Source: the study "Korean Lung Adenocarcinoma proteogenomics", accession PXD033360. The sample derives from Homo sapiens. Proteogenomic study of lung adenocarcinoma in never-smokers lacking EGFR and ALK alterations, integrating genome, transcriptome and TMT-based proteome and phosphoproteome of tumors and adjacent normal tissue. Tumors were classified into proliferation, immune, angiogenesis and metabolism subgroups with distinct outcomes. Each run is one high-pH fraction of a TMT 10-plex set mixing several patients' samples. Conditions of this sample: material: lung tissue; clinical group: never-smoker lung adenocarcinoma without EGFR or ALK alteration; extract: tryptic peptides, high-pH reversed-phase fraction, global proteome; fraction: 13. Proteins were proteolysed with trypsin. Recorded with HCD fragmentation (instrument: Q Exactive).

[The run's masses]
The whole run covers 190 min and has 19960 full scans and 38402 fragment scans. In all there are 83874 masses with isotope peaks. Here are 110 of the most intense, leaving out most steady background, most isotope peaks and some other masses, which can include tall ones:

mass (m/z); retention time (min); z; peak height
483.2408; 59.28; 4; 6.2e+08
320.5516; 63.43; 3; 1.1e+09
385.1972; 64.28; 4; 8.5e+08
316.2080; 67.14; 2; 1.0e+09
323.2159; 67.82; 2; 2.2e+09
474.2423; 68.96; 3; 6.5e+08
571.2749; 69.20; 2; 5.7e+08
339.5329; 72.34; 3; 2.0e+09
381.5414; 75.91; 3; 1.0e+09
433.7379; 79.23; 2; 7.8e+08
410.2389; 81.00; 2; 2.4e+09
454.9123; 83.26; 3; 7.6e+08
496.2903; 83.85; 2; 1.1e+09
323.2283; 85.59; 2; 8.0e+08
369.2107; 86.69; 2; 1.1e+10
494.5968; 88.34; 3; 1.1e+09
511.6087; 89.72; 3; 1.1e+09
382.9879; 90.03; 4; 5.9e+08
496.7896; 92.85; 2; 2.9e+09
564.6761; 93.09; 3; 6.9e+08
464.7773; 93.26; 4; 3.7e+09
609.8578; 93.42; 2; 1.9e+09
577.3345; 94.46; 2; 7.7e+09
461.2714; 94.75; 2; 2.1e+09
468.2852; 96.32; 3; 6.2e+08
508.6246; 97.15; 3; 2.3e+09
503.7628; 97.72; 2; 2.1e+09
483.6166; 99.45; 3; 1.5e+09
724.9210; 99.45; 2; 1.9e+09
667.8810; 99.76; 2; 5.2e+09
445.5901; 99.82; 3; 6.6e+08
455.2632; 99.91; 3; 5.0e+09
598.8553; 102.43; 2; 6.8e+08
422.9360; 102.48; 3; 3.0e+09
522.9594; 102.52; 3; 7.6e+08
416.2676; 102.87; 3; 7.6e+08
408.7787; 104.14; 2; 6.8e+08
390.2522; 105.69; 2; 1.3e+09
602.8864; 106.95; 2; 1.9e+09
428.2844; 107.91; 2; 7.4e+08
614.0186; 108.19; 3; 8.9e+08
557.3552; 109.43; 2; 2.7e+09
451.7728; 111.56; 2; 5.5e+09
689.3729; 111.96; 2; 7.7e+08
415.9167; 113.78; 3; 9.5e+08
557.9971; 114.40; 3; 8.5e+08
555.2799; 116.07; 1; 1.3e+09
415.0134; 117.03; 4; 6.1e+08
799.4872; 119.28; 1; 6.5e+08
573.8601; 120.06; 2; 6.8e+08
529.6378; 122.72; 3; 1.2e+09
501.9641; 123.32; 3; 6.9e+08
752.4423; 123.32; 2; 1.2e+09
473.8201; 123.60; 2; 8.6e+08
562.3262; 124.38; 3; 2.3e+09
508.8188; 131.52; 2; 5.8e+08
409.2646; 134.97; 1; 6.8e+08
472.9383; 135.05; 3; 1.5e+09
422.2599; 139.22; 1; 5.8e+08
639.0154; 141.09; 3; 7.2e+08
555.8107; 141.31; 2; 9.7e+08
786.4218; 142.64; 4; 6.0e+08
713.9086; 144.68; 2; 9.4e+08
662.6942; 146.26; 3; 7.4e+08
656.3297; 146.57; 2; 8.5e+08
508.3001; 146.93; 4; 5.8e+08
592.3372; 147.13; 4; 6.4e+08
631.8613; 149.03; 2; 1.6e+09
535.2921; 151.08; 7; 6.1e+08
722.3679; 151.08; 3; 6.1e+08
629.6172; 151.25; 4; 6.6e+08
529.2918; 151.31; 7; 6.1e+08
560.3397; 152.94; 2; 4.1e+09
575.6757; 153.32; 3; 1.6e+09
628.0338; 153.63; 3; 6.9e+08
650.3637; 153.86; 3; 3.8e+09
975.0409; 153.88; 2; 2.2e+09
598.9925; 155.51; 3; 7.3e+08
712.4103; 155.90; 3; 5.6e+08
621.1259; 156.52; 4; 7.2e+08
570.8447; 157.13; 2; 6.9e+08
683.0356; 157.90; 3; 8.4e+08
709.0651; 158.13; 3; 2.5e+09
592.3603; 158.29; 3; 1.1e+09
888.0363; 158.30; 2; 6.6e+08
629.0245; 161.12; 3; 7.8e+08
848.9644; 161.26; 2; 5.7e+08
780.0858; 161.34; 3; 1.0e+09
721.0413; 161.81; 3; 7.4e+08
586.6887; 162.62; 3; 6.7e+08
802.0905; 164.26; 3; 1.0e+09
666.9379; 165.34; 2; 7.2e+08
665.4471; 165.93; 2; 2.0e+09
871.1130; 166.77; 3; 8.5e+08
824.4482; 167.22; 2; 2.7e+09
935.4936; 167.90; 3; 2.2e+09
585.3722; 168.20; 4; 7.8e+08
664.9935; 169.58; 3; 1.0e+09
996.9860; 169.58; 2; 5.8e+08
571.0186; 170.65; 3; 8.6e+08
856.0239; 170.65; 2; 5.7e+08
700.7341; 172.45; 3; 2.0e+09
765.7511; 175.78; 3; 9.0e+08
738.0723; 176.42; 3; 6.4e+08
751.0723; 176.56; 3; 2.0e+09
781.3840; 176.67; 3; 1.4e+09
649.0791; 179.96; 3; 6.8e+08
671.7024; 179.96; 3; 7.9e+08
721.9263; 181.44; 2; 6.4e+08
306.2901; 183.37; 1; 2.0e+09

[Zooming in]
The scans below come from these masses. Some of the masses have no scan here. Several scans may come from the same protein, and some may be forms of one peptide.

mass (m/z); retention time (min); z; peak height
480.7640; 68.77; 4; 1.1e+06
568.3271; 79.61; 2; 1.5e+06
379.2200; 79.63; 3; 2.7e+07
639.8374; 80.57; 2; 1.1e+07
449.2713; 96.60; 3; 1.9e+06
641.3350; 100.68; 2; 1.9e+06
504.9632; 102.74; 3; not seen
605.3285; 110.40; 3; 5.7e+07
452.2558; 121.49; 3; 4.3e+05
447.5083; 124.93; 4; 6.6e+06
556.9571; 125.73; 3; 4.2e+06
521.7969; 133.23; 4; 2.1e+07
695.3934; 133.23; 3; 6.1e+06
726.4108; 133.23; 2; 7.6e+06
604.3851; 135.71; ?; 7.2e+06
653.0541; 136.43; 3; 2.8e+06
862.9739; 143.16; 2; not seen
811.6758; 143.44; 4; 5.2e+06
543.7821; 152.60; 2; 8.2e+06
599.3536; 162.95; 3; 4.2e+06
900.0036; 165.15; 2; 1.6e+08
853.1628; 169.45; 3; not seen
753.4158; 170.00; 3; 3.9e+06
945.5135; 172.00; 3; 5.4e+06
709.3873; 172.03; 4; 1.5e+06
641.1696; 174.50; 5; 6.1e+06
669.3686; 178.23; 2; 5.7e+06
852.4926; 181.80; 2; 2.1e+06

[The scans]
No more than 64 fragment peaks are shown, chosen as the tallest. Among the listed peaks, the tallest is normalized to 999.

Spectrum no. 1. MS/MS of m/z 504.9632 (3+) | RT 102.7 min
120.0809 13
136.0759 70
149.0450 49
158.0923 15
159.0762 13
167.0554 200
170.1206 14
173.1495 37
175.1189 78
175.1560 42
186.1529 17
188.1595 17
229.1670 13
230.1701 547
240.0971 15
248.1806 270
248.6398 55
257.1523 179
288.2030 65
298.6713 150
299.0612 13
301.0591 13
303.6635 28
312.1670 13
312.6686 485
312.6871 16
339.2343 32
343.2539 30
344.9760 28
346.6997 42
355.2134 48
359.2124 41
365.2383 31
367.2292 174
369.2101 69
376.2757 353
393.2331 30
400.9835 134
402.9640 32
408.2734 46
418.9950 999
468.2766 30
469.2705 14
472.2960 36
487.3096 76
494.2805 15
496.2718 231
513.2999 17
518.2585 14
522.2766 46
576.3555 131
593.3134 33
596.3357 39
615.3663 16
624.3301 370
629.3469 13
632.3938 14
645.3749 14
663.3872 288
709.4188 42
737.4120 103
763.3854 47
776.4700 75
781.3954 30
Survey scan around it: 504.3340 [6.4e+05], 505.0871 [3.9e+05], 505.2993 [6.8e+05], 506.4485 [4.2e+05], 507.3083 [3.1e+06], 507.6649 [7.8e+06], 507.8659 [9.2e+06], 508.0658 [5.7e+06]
Fragment annotation: 376.2757 is y1, 576.3555 is y3, 663.3872 is y4, 776.4700 is y5, 367.2292 is b1, 496.2718 is b2, 248.6398 is b2^2+, 624.3301 is b3, 312.6686 is b3^2+, 737.4120 is b4, 369.2101 is b4^2+, 469.2705 is b6^2+, 487.3096 is y2-H2O, 645.3749 is y4-H2O, 303.6635 is b3-H2O^2+, 339.2343 is a1, 468.2766 is a2, 596.3357 is a3, 709.4188 is a4, 159.0762 is int. SA, 230.1701 is intact tag
Suggested sequence: [TMT6plex]-HEQLLSAEK[TMT6plex] (0.99)

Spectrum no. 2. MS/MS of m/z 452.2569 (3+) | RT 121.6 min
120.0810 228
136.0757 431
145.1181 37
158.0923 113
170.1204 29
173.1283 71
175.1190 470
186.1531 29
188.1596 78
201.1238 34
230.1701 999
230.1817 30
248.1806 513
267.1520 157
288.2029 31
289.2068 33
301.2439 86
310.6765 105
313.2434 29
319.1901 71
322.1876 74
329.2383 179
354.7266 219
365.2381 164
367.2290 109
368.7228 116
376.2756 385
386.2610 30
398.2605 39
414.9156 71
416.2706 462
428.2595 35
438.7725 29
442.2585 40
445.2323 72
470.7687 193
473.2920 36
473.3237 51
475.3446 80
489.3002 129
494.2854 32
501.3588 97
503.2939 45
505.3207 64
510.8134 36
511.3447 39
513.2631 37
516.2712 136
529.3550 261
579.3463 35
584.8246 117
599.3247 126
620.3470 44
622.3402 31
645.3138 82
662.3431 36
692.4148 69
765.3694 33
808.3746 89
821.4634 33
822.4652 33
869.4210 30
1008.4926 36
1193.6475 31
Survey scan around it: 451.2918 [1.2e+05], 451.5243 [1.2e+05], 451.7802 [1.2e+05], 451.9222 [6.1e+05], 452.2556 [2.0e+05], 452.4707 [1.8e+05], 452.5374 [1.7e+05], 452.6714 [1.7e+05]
Fragment annotation: 175.1190 is y1, 267.1520 is y4^2+, 662.3431 is y5, 513.2631 is y8^2+, 329.2383 is b1, 416.2706 is b2, 529.3550 is b3, 692.4148 is b4, 821.4634 is b5, 158.0923 is y1-NH3, 445.2323 is y3-NH3, 516.2712 is y4-NH3, 645.3138 is y5-NH3, 808.3746 is y6-NH3, 1008.4926 is y8-NH3, 398.2605 is b2-H2O, 511.3447 is b3-H2O, 301.2439 is a1, 501.3588 is a3, 136.0757 is imm Y, 230.1701 is intact tag, 822.4652 is b5 isotope
Suggested sequence: [TMT6plex]-VSIYEAMRR at M+1 (0.99)

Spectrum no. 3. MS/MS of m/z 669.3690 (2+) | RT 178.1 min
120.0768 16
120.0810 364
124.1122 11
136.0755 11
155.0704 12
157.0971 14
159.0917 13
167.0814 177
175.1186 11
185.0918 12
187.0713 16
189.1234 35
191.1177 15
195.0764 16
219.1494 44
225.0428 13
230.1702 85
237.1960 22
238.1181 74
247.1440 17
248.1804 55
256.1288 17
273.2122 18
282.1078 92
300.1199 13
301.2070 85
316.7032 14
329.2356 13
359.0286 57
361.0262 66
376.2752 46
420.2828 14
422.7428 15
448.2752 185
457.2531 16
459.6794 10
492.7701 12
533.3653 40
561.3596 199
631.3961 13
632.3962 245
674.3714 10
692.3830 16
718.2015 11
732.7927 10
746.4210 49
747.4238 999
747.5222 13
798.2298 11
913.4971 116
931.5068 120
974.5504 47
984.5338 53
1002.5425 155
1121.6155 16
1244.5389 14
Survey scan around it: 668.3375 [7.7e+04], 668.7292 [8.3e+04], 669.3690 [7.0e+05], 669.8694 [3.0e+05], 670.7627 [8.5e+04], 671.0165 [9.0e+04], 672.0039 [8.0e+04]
Fragment annotation: 189.1234 is y2, 301.2070 is b1, 448.2752 is b2, 561.3596 is b3, 632.3962 is b4, 747.4238 is b5, 931.5068 is b7, 1002.5425 is b8, 913.4971 is b7-H2O, 984.5338 is b8-H2O, 273.2122 is a1, 420.2828 is a2, 533.3653 is a3, 974.5504 is a8, 157.0971 is int. PS-CO, 167.0814 is int. PS-H2O, 185.0918 is int. PS, 187.0713 is int. AD, 219.1494 is int. FV-CO, 238.1181 is int. PSA-H2O, 247.1440 is int. FV, 256.1288 is int. PSA, 282.1078 is int. DPS-H2O, 300.1199 is int. DPS, 120.0810 is imm F, 230.1702 is intact tag
Suggested sequence: [TMT6plex]-AFLADPSAFVA (0.99)

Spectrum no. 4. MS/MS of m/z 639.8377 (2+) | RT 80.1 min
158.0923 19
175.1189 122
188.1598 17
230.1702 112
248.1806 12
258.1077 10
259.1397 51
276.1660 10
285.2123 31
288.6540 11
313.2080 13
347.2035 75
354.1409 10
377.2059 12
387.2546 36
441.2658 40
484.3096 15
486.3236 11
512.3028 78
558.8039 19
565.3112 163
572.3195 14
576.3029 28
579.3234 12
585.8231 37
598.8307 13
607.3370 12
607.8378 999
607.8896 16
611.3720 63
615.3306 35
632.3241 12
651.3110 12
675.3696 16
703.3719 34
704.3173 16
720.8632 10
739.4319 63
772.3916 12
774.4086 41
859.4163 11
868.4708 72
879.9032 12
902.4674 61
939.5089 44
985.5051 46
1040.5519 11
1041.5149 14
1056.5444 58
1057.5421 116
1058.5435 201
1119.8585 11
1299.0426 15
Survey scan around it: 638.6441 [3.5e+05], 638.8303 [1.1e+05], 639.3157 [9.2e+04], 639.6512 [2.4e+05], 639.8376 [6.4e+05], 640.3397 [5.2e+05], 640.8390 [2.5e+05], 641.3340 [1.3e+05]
Fragment annotation: 175.1189 is y1, 276.1660 is y2, 347.2035 is y3, 703.3719 is y6, 774.4086 is y7, 902.4674 is y8, 377.2059 is b1, 576.3029 is b3, 675.3696 is b4, 158.0923 is y1-NH3, 259.1397 is y2-NH3, 441.2658 is b2-CH4SO, 512.3028 is b3-CH4SO, 611.3720 is b4-CH4SO, 739.4319 is b5-CH4SO, 868.4708 is b6-CH4SO, 939.5089 is b7-CH4SO, 985.5051 is b7-H2O, 1040.5519 is b8-CH4SO, 607.8378 is parent-CH4SO^2+, 230.1702 is intact tag
Suggested sequence: [TMT6plex]-M[Oxidation]QAVQEATR (0.99)

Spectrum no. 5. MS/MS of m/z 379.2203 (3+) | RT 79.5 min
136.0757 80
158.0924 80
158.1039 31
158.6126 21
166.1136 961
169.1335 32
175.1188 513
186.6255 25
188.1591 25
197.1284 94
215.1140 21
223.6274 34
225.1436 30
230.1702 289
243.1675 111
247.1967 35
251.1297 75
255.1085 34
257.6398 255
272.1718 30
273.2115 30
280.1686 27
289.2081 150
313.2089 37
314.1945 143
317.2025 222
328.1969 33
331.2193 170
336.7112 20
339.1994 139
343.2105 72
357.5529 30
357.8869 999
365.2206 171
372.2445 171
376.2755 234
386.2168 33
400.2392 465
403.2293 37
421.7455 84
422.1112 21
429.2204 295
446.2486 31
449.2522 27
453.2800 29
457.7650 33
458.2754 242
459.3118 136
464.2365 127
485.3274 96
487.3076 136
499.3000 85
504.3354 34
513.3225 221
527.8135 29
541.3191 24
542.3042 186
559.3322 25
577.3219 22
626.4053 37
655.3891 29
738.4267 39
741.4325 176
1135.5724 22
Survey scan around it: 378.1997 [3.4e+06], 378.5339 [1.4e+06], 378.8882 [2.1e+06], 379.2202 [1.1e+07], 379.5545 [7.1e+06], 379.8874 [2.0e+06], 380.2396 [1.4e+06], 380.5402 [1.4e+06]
Fragment annotation: 175.1188 is y1, 331.2193 is y2, 166.1136 is y2^2+, 446.2486 is y3, 223.6274 is y3^2+, 559.3322 is y4, 280.1686 is y4^2+, 336.7112 is y5^2+, 317.2025 is b1, 464.2365 is b2, 577.3219 is b3, 158.0924 is y1-NH3, 313.2089 is y2-H2O, 314.1945 is y2-NH3, 429.2204 is y3-NH3, 215.1140 is y3-NH3^2+, 541.3191 is y4-H2O, 542.3042 is y4-NH3, 655.3891 is y5-NH3, 328.1969 is y5-NH3^2+, 400.2392 is b2-CH4SO, 513.3225 is b3-CH4SO, 626.4053 is b4-CH4SO, 741.4325 is b5-CH4SO, 289.2081 is a1, 357.8869 is parent-CH4SO^3+, 230.1702 is intact tag
Suggested sequence: [TMT6plex]-SM[Oxidation]IIDRR (0.99)

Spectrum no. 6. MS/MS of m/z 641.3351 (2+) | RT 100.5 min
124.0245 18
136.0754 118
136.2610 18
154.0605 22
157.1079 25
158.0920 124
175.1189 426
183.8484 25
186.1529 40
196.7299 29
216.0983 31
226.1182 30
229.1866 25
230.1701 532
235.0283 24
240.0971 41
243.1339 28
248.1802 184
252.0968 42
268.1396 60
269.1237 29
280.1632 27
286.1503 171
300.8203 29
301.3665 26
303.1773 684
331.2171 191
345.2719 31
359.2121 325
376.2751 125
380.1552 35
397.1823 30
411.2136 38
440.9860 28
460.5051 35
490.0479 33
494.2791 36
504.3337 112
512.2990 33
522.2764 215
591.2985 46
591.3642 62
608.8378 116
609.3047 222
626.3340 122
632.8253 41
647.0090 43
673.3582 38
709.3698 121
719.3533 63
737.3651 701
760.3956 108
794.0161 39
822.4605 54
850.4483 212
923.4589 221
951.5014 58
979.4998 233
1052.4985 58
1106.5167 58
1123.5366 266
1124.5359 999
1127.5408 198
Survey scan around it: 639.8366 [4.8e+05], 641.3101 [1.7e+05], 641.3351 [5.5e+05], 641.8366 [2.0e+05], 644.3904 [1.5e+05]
Fragment annotation: 175.1189 is y1, 303.1773 is y2, 673.3582 is y5, 760.3956 is y6, 923.4589 is y7, 359.2121 is b1, 522.2764 is b2, 609.3047 is b3, 737.3651 is b4, 850.4483 is b5, 979.4998 is b6, 157.1079 is y1-H2O, 158.0920 is y1-NH3, 286.1503 is y2-NH3, 591.2985 is b3-H2O, 719.3533 is b4-H2O, 331.2171 is a1, 494.2791 is a2, 709.3698 is a4, 822.4605 is a5, 951.5014 is a6, 632.8253 is parent-NH3^2+, 216.0983 is int. SQ, 243.1339 is int. LE, 136.0754 is imm Y, 230.1701 is intact tag
Suggested sequence: [TMT6plex]-EYSQLEQR (0.99)

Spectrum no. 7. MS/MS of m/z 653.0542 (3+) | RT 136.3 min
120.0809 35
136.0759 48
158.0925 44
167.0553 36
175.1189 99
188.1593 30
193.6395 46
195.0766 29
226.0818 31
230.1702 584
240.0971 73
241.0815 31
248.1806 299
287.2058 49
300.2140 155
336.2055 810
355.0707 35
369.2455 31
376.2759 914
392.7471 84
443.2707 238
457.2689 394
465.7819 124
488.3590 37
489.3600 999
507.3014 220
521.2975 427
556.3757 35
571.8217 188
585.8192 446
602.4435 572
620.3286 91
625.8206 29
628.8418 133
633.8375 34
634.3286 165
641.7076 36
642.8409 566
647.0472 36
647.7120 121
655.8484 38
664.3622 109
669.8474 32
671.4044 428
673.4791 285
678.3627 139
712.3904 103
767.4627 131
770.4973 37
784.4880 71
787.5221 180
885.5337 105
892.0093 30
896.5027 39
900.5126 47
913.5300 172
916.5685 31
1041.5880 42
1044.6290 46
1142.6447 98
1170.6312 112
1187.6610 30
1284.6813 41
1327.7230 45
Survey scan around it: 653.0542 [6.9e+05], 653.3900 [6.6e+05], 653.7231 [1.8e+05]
Fragment annotation: 376.2759 is y1, 489.3600 is y2, 602.4435 is y3, 673.4791 is y4, 787.5221 is y5, 916.5685 is y6, 1044.6290 is y7, 193.6395 is b1^2+, 556.3757 is b3, 671.4044 is b4, 336.2055 is b4^2+, 784.4880 is b5, 392.7471 is b5^2+, 913.5300 is b6, 457.2689 is b6^2+, 1041.5880 is b7, 521.2975 is b7^2+, 1170.6312 is b8, 585.8192 is b8^2+, 1284.6813 is b9, 642.8409 is b9^2+, 678.3627 is b10^2+, 770.4973 is y5-NH3, 767.4627 is b5-NH3, 896.5027 is b6-NH3, 633.8375 is b9-H2O^2+, 634.3286 is b9-NH3^2+, 669.8474 is b10-NH3^2+, 885.5337 is a6, 647.0472 is parent-H2O^3+, 230.1702 is intact tag
Suggested sequence: [TMT6plex]-RVADLEQENALLK[TMT6plex] (0.99)

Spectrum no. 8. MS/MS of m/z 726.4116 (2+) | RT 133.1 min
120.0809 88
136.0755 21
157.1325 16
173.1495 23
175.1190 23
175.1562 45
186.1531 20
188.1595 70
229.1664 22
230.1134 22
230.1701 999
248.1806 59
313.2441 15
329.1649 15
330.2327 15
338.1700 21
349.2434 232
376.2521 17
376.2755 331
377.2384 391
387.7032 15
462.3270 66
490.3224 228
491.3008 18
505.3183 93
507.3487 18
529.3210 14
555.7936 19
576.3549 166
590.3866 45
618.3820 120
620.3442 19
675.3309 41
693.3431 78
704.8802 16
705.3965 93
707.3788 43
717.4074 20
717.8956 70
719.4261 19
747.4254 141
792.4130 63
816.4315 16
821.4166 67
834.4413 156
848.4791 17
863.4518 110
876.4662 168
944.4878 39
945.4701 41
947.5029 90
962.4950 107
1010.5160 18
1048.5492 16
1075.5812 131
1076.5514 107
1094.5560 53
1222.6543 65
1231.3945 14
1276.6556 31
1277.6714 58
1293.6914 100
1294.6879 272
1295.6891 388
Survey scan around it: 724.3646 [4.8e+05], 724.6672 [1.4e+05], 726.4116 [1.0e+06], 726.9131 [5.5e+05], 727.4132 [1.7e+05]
Fragment annotation: 376.2755 is y1, 505.3183 is y2, 576.3549 is y3, 705.3965 is y4, 834.4413 is y5, 962.4950 is y6, 1075.5812 is y7, 377.2384 is b1, 490.3224 is b2, 618.3820 is b3, 747.4254 is b4, 876.4662 is b5, 947.5029 is b6, 1076.5514 is b7, 816.4315 is y5-H2O, 944.4878 is y6-H2O, 945.4701 is y6-NH3, 349.2434 is a1, 462.3270 is a2, 590.3866 is a3, 719.4261 is a4, 1048.5492 is a7, 717.4074 is parent-H2O^2+, 717.8956 is parent-NH3^2+, 120.0809 is imm F, 230.1701 is intact tag
Suggested sequence: [TMT6plex]-FLQEEAEK[TMT6plex] (0.99)

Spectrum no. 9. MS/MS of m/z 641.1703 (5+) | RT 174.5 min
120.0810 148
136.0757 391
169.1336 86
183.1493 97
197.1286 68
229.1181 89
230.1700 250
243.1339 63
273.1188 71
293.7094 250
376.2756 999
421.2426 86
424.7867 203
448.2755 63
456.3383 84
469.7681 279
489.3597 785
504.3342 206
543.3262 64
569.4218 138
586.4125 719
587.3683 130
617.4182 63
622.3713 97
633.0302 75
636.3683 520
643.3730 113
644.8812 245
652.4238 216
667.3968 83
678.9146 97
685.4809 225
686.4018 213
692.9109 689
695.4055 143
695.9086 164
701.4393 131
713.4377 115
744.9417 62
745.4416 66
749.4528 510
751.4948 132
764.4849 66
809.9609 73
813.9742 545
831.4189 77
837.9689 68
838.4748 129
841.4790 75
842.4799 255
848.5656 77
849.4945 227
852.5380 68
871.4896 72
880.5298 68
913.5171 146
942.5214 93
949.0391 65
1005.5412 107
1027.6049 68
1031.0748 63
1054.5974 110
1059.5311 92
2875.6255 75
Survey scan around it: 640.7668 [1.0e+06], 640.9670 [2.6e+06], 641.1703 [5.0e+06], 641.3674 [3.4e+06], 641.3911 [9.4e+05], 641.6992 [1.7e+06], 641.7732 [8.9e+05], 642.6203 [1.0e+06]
Fragment annotation: 376.2756 is y1, 489.3597 is y2, 586.4125 is y3, 293.7094 is y3^2+, 701.4393 is y4, 636.3683 is b10^2+, 692.9109 is b11^2+, 749.4528 is b12^2+, 813.9742 is b13^2+, 849.4945 is b14^2+, 913.5171 is b15^2+, 949.0391 is b16^2+, 1054.5974 is b19-H2O^2+, 229.1181 is int. ID, 243.1339 is int. EL, 120.0810 is imm F, 136.0757 is imm Y, 230.1700 is intact tag
Suggested sequence: [TMT6plex]-GIIRPGTAFELLEAQAATGYVIDPIK[TMT6plex] (0.90)

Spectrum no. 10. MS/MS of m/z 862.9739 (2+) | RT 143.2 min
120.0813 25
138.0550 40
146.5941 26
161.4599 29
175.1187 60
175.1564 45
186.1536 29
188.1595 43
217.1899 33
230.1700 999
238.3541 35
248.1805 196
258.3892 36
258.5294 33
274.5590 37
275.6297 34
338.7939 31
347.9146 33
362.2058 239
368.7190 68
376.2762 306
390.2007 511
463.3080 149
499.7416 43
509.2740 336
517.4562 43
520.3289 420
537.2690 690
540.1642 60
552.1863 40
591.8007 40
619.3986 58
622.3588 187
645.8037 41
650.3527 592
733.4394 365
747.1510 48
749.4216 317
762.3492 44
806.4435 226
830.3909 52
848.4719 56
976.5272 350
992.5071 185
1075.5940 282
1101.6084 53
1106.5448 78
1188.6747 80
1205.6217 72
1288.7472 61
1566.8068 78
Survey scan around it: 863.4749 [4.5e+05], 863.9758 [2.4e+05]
Fragment annotation: 376.2762 is y1, 463.3080 is y2, 520.3289 is y3, 619.3986 is y4, 733.4394 is y5, 848.4719 is y6, 976.5272 is y8, 1075.5940 is y9, 1188.6747 is y10, 390.2007 is b1, 537.2690 is b2, 650.3527 is b3, 749.4216 is b4, 806.4435 is b5, 992.5071 is b7, 1106.5448 is b8, 1205.6217 is b9, 362.2058 is a1, 509.2740 is a2, 622.3588 is a3, 120.0813 is imm F, 230.1700 is intact tag
Suggested sequence: [TMT6plex]-C[Carbamidomethyl]FIVGADNVGSK[TMT6plex] (0.99)

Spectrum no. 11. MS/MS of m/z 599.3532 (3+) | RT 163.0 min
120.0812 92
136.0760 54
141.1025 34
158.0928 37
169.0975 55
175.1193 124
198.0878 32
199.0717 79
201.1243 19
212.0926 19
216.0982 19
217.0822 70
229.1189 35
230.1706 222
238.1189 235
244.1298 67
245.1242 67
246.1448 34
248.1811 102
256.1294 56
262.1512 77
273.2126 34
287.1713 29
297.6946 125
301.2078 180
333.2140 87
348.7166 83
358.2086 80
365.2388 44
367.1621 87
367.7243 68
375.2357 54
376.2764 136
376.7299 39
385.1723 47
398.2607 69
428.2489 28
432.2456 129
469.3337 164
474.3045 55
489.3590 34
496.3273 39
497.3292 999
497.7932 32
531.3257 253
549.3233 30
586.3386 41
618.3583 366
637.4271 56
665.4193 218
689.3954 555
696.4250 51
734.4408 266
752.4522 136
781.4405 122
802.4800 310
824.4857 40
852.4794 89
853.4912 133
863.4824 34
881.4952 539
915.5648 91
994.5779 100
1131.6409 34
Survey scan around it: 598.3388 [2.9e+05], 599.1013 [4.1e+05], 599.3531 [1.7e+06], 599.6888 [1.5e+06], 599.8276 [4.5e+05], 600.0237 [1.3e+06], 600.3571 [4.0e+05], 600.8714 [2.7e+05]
Fragment annotation: 175.1193 is y1, 262.1512 is y2, 375.2357 is y3, 474.3045 is y4, 531.3257 is y5, 618.3583 is y6, 689.3954 is y7, 802.4800 is y8, 915.5648 is y9, 1131.6409 is y11, 301.2078 is b1, 398.2607 is b2, 497.3292 is b3, 665.4193 is b5, 752.4522 is b6, 881.4952 is b7, 994.5779 is b8, 158.0928 is y1-NH3, 245.1242 is y2-NH3, 358.2086 is y3-NH3, 734.4408 is b6-H2O, 863.4824 is b7-H2O, 273.2126 is a1, 469.3337 is a3, 637.4271 is a5, 141.1025 is int. PA-CO, 169.0975 is int. PA, 198.0878 is int. ASG-H2O, 199.0717 is int. SE-H2O, 201.1243 is int. LS, 216.0982 is int. ASG, 217.0822 is int. SE, 238.1189 is int. PAS-H2O, 244.1298 is int. SGV, 256.1294 is int. PAS, 385.1723 is int. PASE, 230.1706 is intact tag
Suggested sequence: [TMT6plex]-APVPASELLASGVLSR (0.99)

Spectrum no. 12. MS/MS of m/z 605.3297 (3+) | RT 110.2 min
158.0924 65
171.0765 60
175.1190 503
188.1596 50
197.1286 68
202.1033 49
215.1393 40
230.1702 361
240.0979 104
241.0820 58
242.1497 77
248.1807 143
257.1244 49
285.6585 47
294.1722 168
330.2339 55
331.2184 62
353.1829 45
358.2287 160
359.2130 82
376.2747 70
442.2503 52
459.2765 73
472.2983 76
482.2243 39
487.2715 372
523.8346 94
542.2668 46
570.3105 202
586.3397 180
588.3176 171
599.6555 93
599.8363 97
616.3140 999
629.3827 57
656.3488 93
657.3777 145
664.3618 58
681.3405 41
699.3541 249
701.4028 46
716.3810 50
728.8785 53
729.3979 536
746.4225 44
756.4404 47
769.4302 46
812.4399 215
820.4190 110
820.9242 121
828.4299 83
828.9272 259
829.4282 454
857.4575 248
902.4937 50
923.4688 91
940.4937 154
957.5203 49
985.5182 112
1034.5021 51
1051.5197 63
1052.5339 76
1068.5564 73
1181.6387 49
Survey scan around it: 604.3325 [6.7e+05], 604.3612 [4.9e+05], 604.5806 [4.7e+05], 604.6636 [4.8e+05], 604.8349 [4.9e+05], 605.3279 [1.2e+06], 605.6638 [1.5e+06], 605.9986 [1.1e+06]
Fragment annotation: 175.1190 is y1, 331.2184 is y2, 459.2765 is y3, 294.1722 is y4^2+, 716.3810 is y5, 957.5203 is y7, 599.8363 is y9^2+, 664.3618 is y10^2+, 728.8785 is y11^2+, 358.2287 is b1, 487.2715 is b2, 616.3140 is b3, 729.3979 is b4, 857.4575 is b5, 985.5182 is b6, 158.0924 is y1-NH3, 442.2503 is y3-NH3, 570.3105 is y4-NH3, 285.6585 is y4-NH3^2+, 699.3541 is y5-NH3, 812.4399 is y6-NH3, 940.4937 is y7-NH3, 1068.5564 is y8-NH3, 1181.6387 is y9-NH3, 330.2339 is a1, 588.3176 is a3, 701.4028 is a4, 599.6555 is parent-NH3^3+, 242.1497 is int. LQ, 257.1244 is int. QQ, 542.2668 is int. EQQR, 230.1702 is intact tag
Suggested sequence: [TMT6plex]-QEELQQLEQQRR (0.99)

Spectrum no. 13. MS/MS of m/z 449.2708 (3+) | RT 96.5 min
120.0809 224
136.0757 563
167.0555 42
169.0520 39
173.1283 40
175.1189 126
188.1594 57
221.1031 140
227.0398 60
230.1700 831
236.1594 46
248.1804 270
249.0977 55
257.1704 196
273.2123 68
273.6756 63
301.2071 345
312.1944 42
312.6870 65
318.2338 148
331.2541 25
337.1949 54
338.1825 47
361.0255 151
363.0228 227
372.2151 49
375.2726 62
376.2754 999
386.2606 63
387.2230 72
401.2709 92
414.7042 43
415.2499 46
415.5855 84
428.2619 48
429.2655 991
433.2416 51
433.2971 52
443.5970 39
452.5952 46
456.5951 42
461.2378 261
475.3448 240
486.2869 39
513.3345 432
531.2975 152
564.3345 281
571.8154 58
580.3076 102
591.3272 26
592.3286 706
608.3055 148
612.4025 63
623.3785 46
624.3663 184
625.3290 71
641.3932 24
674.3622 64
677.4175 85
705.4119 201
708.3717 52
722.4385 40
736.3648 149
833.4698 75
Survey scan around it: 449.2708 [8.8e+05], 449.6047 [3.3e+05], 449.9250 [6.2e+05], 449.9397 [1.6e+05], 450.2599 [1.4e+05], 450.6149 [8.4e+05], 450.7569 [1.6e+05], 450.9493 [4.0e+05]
Fragment annotation: 376.2754 is y1, 513.3345 is y2, 257.1704 is y2^2+, 641.3932 is y3, 301.2071 is b1, 429.2655 is b2, 592.3286 is b3, 705.4119 is b4, 833.4698 is b5, 623.3785 is y3-H2O, 624.3663 is y3-NH3, 312.6870 is y3-NH3^2+, 273.2123 is a1, 401.2709 is a2, 564.3345 is a3, 677.4175 is a4, 443.5970 is parent-NH3^3+, 136.0757 is imm Y, 230.1700 is intact tag
Suggested sequence: [TMT6plex]-AQYLQHK[TMT6plex] (0.99)

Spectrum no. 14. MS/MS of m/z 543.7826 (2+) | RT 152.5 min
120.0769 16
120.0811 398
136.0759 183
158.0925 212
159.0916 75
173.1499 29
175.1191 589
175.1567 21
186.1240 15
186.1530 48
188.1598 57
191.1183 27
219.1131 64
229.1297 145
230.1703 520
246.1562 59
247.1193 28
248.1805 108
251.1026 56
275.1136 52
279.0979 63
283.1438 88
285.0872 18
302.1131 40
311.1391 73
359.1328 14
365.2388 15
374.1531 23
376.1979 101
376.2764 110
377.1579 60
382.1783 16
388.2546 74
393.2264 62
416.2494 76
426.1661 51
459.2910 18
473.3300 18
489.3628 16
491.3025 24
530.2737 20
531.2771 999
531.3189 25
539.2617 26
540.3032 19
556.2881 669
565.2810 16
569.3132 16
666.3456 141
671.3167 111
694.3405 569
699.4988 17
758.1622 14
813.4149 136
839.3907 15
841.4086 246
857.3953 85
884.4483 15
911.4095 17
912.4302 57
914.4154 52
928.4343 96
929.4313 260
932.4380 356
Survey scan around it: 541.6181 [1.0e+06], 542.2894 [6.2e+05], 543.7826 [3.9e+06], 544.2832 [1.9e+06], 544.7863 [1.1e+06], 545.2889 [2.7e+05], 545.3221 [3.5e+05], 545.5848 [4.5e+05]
Fragment annotation: none made
Suggested sequence: unknown

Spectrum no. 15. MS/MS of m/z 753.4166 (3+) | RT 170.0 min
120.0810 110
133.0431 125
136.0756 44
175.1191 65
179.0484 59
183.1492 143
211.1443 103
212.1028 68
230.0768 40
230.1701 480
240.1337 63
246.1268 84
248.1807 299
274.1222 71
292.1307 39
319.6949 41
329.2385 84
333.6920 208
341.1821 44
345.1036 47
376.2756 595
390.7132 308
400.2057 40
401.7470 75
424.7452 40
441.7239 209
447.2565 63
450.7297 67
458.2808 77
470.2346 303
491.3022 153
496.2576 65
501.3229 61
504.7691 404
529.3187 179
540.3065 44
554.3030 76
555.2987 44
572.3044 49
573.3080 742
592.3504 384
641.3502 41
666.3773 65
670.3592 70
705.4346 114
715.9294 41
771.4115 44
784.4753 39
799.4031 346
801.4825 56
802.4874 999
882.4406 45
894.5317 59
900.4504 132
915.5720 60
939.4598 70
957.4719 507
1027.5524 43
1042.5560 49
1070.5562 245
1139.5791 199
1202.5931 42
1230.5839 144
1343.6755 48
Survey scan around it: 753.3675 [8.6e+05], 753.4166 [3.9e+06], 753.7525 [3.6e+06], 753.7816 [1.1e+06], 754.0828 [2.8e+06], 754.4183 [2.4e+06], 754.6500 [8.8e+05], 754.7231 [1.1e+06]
Fragment annotation: 376.2756 is y1, 491.3022 is y2, 592.3504 is y3, 705.4346 is y4, 802.4874 is y5, 401.7470 is y5^2+, 915.5720 is y6, 329.2385 is b1, 458.2808 is b2, 573.3080 is b3, 670.3592 is b4, 799.4031 is b5, 900.4504 is b6, 957.4719 is b7, 1070.5562 is b8, 1230.5839 is b9, 1343.6755 is b10, 784.4753 is y5-H2O, 555.2987 is b3-H2O, 882.4406 is b6-H2O, 939.4598 is b7-H2O, 771.4115 is a5, 1042.5560 is a8, 1202.5931 is a9, 183.1492 is int. LP-CO, 211.1443 is int. LP, 246.1268 is int. LC[Carbamidomethyl]-CO, 274.1222 is int. LC[Carbamidomethyl], 133.0431 is imm C(cam), 230.1701 is intact tag
Suggested sequence: [TMT6plex]-VEDPETGLC[Carbamidomethyl]LLPLTDK[TMT6plex] (0.99)

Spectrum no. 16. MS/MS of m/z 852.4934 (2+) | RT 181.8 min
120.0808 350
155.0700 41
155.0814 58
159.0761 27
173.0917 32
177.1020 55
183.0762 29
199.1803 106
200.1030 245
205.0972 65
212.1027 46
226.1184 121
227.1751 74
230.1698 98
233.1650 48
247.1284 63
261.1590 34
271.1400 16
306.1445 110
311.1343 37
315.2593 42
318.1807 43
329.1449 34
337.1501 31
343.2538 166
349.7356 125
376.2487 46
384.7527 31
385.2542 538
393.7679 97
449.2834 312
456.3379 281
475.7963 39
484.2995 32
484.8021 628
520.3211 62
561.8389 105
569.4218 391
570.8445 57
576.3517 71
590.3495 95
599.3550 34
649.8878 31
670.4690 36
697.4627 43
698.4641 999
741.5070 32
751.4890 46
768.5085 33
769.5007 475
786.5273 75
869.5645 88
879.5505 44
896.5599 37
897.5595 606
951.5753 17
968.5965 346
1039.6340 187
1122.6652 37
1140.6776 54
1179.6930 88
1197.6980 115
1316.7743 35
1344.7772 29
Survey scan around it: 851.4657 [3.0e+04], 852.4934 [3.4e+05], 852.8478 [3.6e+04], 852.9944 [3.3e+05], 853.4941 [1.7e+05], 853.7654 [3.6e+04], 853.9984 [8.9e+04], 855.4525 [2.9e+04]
Fragment annotation: 247.1284 is y2, 343.2538 is b1, 456.3379 is b2, 569.4218 is b3, 698.4641 is b4, 769.5007 is b5, 897.5595 is b6, 968.5965 is b7, 1039.6340 is b8, 1140.6776 is b9, 1197.6980 is b10, 1344.7772 is b11, 751.4890 is b5-H2O, 879.5505 is b6-H2O, 951.5753 is b7-NH3, 1122.6652 is b9-H2O, 1179.6930 is b10-H2O, 315.2593 is a1, 670.4690 is a4, 741.5070 is a5, 869.5645 is a6, 1316.7743 is a11, 155.0814 is int. AT-H2O, 159.0761 is int. TG, 173.0917 is int. AT, 177.1020 is int. GF-CO, 199.1803 is int. LL-CO, 200.1030 is int. AQ, 205.0972 is int. GF, 227.1751 is int. LL, 233.1650 is int. FL-CO, 261.1590 is int. FL, 271.1400 is int. AQA, 306.1445 is int. TGF, 311.1343 is int. EAQ-H2O, 318.1807 is int. GFL, 329.1449 is int. EAQ, 120.0808 is imm F, 230.1698 is intact tag
Suggested sequence: [TMT6plex]-LLLEAQAATGFLLD (0.50); else [TMT6plex]-ILLEAQAATGFIID (0.50)
The I/L forms fit the peaks equally well.

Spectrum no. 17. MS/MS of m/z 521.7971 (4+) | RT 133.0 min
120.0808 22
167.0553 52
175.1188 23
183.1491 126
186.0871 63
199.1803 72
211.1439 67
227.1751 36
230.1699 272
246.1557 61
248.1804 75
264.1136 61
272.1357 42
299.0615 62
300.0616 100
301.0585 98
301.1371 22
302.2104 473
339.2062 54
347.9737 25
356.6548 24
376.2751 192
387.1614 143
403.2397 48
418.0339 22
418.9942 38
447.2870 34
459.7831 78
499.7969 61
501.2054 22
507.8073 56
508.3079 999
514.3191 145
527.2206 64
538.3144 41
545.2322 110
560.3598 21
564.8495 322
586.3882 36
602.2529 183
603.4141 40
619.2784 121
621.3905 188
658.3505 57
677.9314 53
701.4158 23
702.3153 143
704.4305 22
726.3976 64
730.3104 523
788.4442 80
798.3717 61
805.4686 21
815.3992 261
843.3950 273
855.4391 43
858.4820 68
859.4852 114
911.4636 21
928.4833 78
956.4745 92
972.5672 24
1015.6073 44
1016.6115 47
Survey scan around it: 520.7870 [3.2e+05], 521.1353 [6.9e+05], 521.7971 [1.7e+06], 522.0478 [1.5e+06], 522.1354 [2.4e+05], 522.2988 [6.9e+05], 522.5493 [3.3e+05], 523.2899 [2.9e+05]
Fragment annotation: 376.2751 is y1, 603.4141 is y3, 302.2104 is y3^2+, 805.4686 is y5, 403.2397 is y5^2+, 459.7831 is y6^2+, 1015.6073 is y7, 508.3079 is y7^2+, 339.2062 is y7^3+, 564.8495 is y8^2+, 621.3905 is y9^2+, 677.9314 is y10^2+, 272.1357 is b2, 387.1614 is b3, 545.2322 is b5, 602.2529 is b6, 730.3104 is b7, 843.3950 is b8, 956.4745 is b9, 586.3882 is y3-NH3, 701.4158 is y4-NH3, 788.4442 is y5-NH3, 499.7969 is y7-NH3^2+, 527.2206 is b5-H2O, 264.1136 is b5-H2O^2+, 356.6548 is b7-H2O^2+, 702.3153 is a7, 815.3992 is a8, 928.4833 is a9, 183.1491 is int. LP-CO, 186.0871 is int. GQ, 199.1803 is int. LL-CO, 211.1439 is int. LP, 227.1751 is int. LL, 230.1699 is intact tag, 1016.6115 is y7 isotope
Suggested sequence: RDDGTGQLLLPLSDARK[TMT6plex] (0.99)

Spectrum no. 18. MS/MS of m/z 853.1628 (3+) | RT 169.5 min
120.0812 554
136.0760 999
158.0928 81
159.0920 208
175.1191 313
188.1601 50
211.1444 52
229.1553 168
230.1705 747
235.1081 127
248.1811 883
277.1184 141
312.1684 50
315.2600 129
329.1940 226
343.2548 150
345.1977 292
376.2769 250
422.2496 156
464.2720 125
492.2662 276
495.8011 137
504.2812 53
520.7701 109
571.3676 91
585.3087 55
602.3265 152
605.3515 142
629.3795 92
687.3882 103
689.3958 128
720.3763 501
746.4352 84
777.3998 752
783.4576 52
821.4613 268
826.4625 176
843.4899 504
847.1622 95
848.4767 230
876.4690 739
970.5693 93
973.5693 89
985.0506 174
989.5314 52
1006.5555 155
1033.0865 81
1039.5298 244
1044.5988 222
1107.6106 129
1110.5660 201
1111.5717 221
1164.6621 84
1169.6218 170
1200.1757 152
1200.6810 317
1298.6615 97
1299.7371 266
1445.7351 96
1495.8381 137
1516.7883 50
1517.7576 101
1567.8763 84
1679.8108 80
Fragment annotation: 175.1191 is y1, 689.3958 is y7, 345.1977 is y7^2+, 1044.5988 is y10, 1299.7371 is y13, 1495.8381 is y15, 1107.6106 is y22^2+, 343.2548 is b1, 495.8011 is b7^2+, 629.3795 is b10^2+, 821.4613 is b14^2+, 158.0928 is y1-NH3, 973.5693 is b7-NH3, 1033.0865 is b19-H2O^2+, 315.2600 is a1, 847.1622 is parent-NH3^3+, 120.0812 is imm F, 230.1705 is intact tag
Suggested sequence: [TMT6plex]-LSFSGLRAPVPASELLASGVLSR at M+1 (0.85)

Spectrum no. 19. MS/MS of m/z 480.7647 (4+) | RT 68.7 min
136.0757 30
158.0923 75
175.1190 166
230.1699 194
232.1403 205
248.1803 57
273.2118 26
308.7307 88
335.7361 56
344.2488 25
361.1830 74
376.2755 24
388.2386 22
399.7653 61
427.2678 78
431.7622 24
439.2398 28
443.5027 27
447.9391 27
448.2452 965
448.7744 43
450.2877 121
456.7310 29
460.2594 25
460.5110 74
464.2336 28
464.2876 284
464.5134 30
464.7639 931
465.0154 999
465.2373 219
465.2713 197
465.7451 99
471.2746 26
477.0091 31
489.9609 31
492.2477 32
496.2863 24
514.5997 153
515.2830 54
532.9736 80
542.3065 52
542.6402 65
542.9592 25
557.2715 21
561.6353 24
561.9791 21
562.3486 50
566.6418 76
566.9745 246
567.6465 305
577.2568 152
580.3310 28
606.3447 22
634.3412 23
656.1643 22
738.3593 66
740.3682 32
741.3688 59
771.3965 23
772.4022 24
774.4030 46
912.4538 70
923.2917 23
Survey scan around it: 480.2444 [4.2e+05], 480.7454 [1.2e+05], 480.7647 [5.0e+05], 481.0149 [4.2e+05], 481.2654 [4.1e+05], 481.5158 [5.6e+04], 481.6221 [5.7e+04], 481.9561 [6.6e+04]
Fragment annotation: 175.1190 is y1, 232.1403 is y2, 361.1830 is y3, 577.2568 is y5, 515.2830 is y11^3+, 431.7622 is b3^2+, 496.2863 is b4^2+, 158.0923 is y1-NH3, 912.4538 is y8-NH3, 456.7310 is y8-NH3^2+, 464.7639 is parent-CH4SO^4+, 230.1699 is intact tag, 465.0154 is parent-CH4SO^4+ isotope
Suggested sequence: [TMT6plex]-M[Oxidation]K[TMT6plex]QEPVRSEEGR (0.99)

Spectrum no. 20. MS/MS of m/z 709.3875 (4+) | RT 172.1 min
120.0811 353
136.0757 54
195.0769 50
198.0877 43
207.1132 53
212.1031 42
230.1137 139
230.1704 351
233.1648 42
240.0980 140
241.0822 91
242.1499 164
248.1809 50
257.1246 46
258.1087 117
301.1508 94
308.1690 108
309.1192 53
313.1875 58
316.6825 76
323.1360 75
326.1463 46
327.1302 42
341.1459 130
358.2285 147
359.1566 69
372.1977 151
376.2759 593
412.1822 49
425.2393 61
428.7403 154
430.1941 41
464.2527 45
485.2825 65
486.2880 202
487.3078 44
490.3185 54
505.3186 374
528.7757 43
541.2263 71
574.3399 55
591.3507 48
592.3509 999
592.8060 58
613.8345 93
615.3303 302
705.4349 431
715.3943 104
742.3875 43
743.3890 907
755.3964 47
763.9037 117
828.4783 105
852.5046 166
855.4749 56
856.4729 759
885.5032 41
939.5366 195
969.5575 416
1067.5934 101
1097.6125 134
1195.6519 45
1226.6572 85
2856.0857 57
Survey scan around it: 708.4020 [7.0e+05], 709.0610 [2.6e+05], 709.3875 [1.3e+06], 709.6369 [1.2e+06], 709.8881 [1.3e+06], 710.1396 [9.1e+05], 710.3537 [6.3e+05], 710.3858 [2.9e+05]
Fragment annotation: 376.2759 is y1, 505.3186 is y2, 592.3509 is y3, 705.4349 is y4, 852.5046 is y5, 939.5366 is y6, 1067.5934 is y7, 1195.6519 is y8, 358.2285 is b1, 486.2880 is b2, 615.3303 is b3, 743.3890 is b4, 856.4729 is b5, 969.5575 is b6, 1097.6125 is b7, 1226.6572 is b8, 487.3078 is y2-H2O, 574.3399 is y3-H2O, 715.3943 is a4, 828.4783 is a5, 212.1031 is int. TQ-H2O, 230.1137 is int. TQ, 240.0980 is int. QE-H2O, 242.1499 is int. QL, 257.1246 is int. QQ, 258.1087 is int. QE, 301.1508 is int. TQA, 313.1875 is int. QAL, 341.1459 is int. QET-H2O, 359.1566 is int. QET, 430.1941 is int. ETQA, 120.0811 is imm F, 230.1704 is intact tag
Suggested sequence: [TMT6plex]-QQEQLLQETQALQQSFLSEK[TMT6plex] (0.99)

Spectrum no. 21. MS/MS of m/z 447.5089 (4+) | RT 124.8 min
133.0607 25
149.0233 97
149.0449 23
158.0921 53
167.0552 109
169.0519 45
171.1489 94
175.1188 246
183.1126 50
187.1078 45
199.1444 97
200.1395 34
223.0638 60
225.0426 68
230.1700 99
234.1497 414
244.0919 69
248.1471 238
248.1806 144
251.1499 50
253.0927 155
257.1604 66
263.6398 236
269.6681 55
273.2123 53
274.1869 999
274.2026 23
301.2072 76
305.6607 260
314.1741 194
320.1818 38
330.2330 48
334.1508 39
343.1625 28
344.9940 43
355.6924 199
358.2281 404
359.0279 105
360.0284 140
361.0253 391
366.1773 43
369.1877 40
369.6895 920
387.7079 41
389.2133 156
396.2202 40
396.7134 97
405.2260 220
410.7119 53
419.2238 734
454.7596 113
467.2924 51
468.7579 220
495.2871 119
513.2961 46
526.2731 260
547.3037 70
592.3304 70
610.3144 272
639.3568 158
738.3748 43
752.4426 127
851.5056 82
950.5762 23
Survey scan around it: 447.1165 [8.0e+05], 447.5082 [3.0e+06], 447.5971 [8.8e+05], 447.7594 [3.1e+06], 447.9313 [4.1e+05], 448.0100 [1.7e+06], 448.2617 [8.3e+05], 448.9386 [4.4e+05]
Fragment annotation: 175.1188 is y1, 274.1869 is y2, 389.2133 is y3, 526.2731 is y4, 263.6398 is y4^2+, 639.3568 is y5, 320.1818 is y5^2+, 752.4426 is y6, 851.5056 is y7, 950.5762 is y8, 301.2072 is b1, 358.2281 is b2, 495.2871 is b3, 248.1471 is b3^2+, 610.3144 is b4, 305.6607 is b4^2+, 738.3748 is b5, 369.6895 is b5^2+, 419.2238 is b6^2+, 468.7579 is b7^2+, 158.0921 is y1-NH3, 257.1604 is y2-NH3, 410.7119 is b6-NH3^2+, 273.2123 is a1, 330.2330 is a2, 467.2924 is a3, 171.1489 is int. VV-CO, 199.1444 is int. VV, 244.0919 is int. DQ, 251.1499 is int. LH, 253.0927 is int. HD, 343.1625 is int. DQV, 366.1773 is int. LHD, 230.1700 is intact tag
Suggested sequence: [TMT6plex]-AGHDQVVVLLHDVR (0.99)

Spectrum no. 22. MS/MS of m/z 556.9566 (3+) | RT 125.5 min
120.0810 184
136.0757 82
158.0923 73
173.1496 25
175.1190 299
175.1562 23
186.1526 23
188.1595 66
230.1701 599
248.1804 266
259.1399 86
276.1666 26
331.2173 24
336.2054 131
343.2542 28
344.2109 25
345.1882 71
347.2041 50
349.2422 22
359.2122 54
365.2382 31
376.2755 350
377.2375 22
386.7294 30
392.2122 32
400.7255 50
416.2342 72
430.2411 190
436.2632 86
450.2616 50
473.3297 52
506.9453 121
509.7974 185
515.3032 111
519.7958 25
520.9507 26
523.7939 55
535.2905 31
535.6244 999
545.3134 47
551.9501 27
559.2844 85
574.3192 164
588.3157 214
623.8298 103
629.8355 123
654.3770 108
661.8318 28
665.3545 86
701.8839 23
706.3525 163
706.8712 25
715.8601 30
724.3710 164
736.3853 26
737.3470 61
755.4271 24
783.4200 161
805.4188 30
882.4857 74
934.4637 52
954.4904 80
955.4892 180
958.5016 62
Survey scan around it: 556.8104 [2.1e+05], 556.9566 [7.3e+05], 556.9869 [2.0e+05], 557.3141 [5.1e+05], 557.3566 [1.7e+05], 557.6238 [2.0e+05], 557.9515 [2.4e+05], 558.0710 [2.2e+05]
Fragment annotation: 175.1190 is y1, 276.1666 is y2, 347.2041 is y3, 359.2122 is b1, 416.2342 is b2, 515.3032 is b3, 336.2054 is b4^2+, 400.7255 is b5^2+, 450.2616 is b6^2+, 523.7939 is b7^2+, 588.3157 is b8^2+, 661.8318 is b9^2+, 158.0923 is y1-NH3, 259.1399 is y2-NH3, 430.2411 is y4-CH4SO, 559.2844 is y5-CH4SO, 706.3525 is y6-CH4SO, 805.4188 is y7-CH4SO, 934.4637 is y8-CH4SO, 654.3770 is b4-NH3, 783.4200 is b5-NH3, 392.2122 is b5-NH3^2+, 882.4857 is b6-NH3, 331.2173 is a1, 535.6244 is parent-CH4SO^3+, 120.0810 is imm F, 230.1701 is intact tag
Suggested sequence: [TMT6plex]-EGVREVFEM[Oxidation]ATR (0.99)

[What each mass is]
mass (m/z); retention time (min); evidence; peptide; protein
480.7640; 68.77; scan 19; [TMT6plex]-M[Oxidation]K[TMT6plex]QEPVRSEEGR; RHOC
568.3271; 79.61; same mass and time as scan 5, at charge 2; [TMT6plex]-SM[Oxidation]IIDRR; PLEC
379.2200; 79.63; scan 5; [TMT6plex]-SM[Oxidation]IIDRR; PLEC
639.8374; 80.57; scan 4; [TMT6plex]-M[Oxidation]QAVQEATR; PLEC
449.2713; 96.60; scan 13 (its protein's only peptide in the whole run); [TMT6plex]-AQYLQHK[TMT6plex]; HMGXB4 (rests on one peptide)
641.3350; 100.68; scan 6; [TMT6plex]-EYSQLEQR; MYO5B
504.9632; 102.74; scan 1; [TMT6plex]-HEQLLSAEK[TMT6plex]; PLEC
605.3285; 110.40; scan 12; [TMT6plex]-QEELQQLEQQRR; PLEC
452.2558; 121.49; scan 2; [TMT6plex]-VSIYEAMRR at M+1; PLEC
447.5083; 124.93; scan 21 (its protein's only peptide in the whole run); [TMT6plex]-AGHDQVVVLLHDVR; CYBC1 (rests on one peptide)
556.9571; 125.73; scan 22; [TMT6plex]-EGVREVFEM[Oxidation]ATR; RHOC
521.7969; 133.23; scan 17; RDDGTGQLLLPLSDARK[TMT6plex]; PLEC
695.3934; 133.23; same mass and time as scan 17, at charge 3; RDDGTGQLLLPLSDARK[TMT6plex]; PLEC
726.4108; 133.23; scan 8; [TMT6plex]-FLQEEAEK[TMT6plex]; PLEC
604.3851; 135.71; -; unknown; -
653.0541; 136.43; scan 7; [TMT6plex]-RVADLEQENALLK[TMT6plex]; MYO5B
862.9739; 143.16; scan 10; [TMT6plex]-C[Carbamidomethyl]FIVGADNVGSK[TMT6plex]; RPLP0P6 (or a close relative)
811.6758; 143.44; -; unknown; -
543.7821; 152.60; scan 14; unknown; -
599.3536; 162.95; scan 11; [TMT6plex]-APVPASELLASGVLSR; PLEC
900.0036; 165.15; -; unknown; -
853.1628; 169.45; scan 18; [TMT6plex]-LSFSGLRAPVPASELLASGVLSR at M+1; PLEC
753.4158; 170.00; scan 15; [TMT6plex]-VEDPETGLC[Carbamidomethyl]LLPLTDK[TMT6plex]; PLEC
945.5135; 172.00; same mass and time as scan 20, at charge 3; [TMT6plex]-QQEQLLQETQALQQSFLSEK[TMT6plex]; PLEC
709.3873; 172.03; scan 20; [TMT6plex]-QQEQLLQETQALQQSFLSEK[TMT6plex]; PLEC
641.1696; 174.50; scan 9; [TMT6plex]-GIIRPGTAFELLEAQAATGYVIDPIK[TMT6plex]; PLEC
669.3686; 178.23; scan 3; [TMT6plex]-AFLADPSAFVA; RPLP0P6 (or a close relative)
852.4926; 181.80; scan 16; [TMT6plex]-LLLEAQAATGFLLD (I or L uncertain); PLEC (or a close relative)

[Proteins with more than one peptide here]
- Scans 1, 2, 4, 5, 8, 9, 11, 12, 15, 16, 17, 18 and 20: 13 peptides of Plectin (PLEC, Q15149). These scans cover residues 2402-2409, 2453-2461, 2617-2636, 2707-2718, 3009-3024, 3440-3462, 3506-3514, 3560-3568, 3859-3872, 4003-4019, 4093-4118 and 4329-4335 of its 4684 residues. 1 of the peptides could also come from a close relative.
- Scans 3 and 10: 2 peptides of Putative ribosomal protein uL10-like (RPLP0P6, Q8NHW5). These scans cover residues 27-38 and 267-277 of its 317 residues. Each could also come from a close relative.
- Scans 6 and 7: 2 peptides of Unconventional myosin-Vb (MYO5B, Q9ULV0). These scans cover residues 1016-1028 and 1073-1080 of its 1848 residues.
- Scans 19 and 22: 2 peptides of Rho-related GTP-binding protein RhoC (RHOC, P08134). These scans cover residues 134-145 and 165-176 of its 193 residues.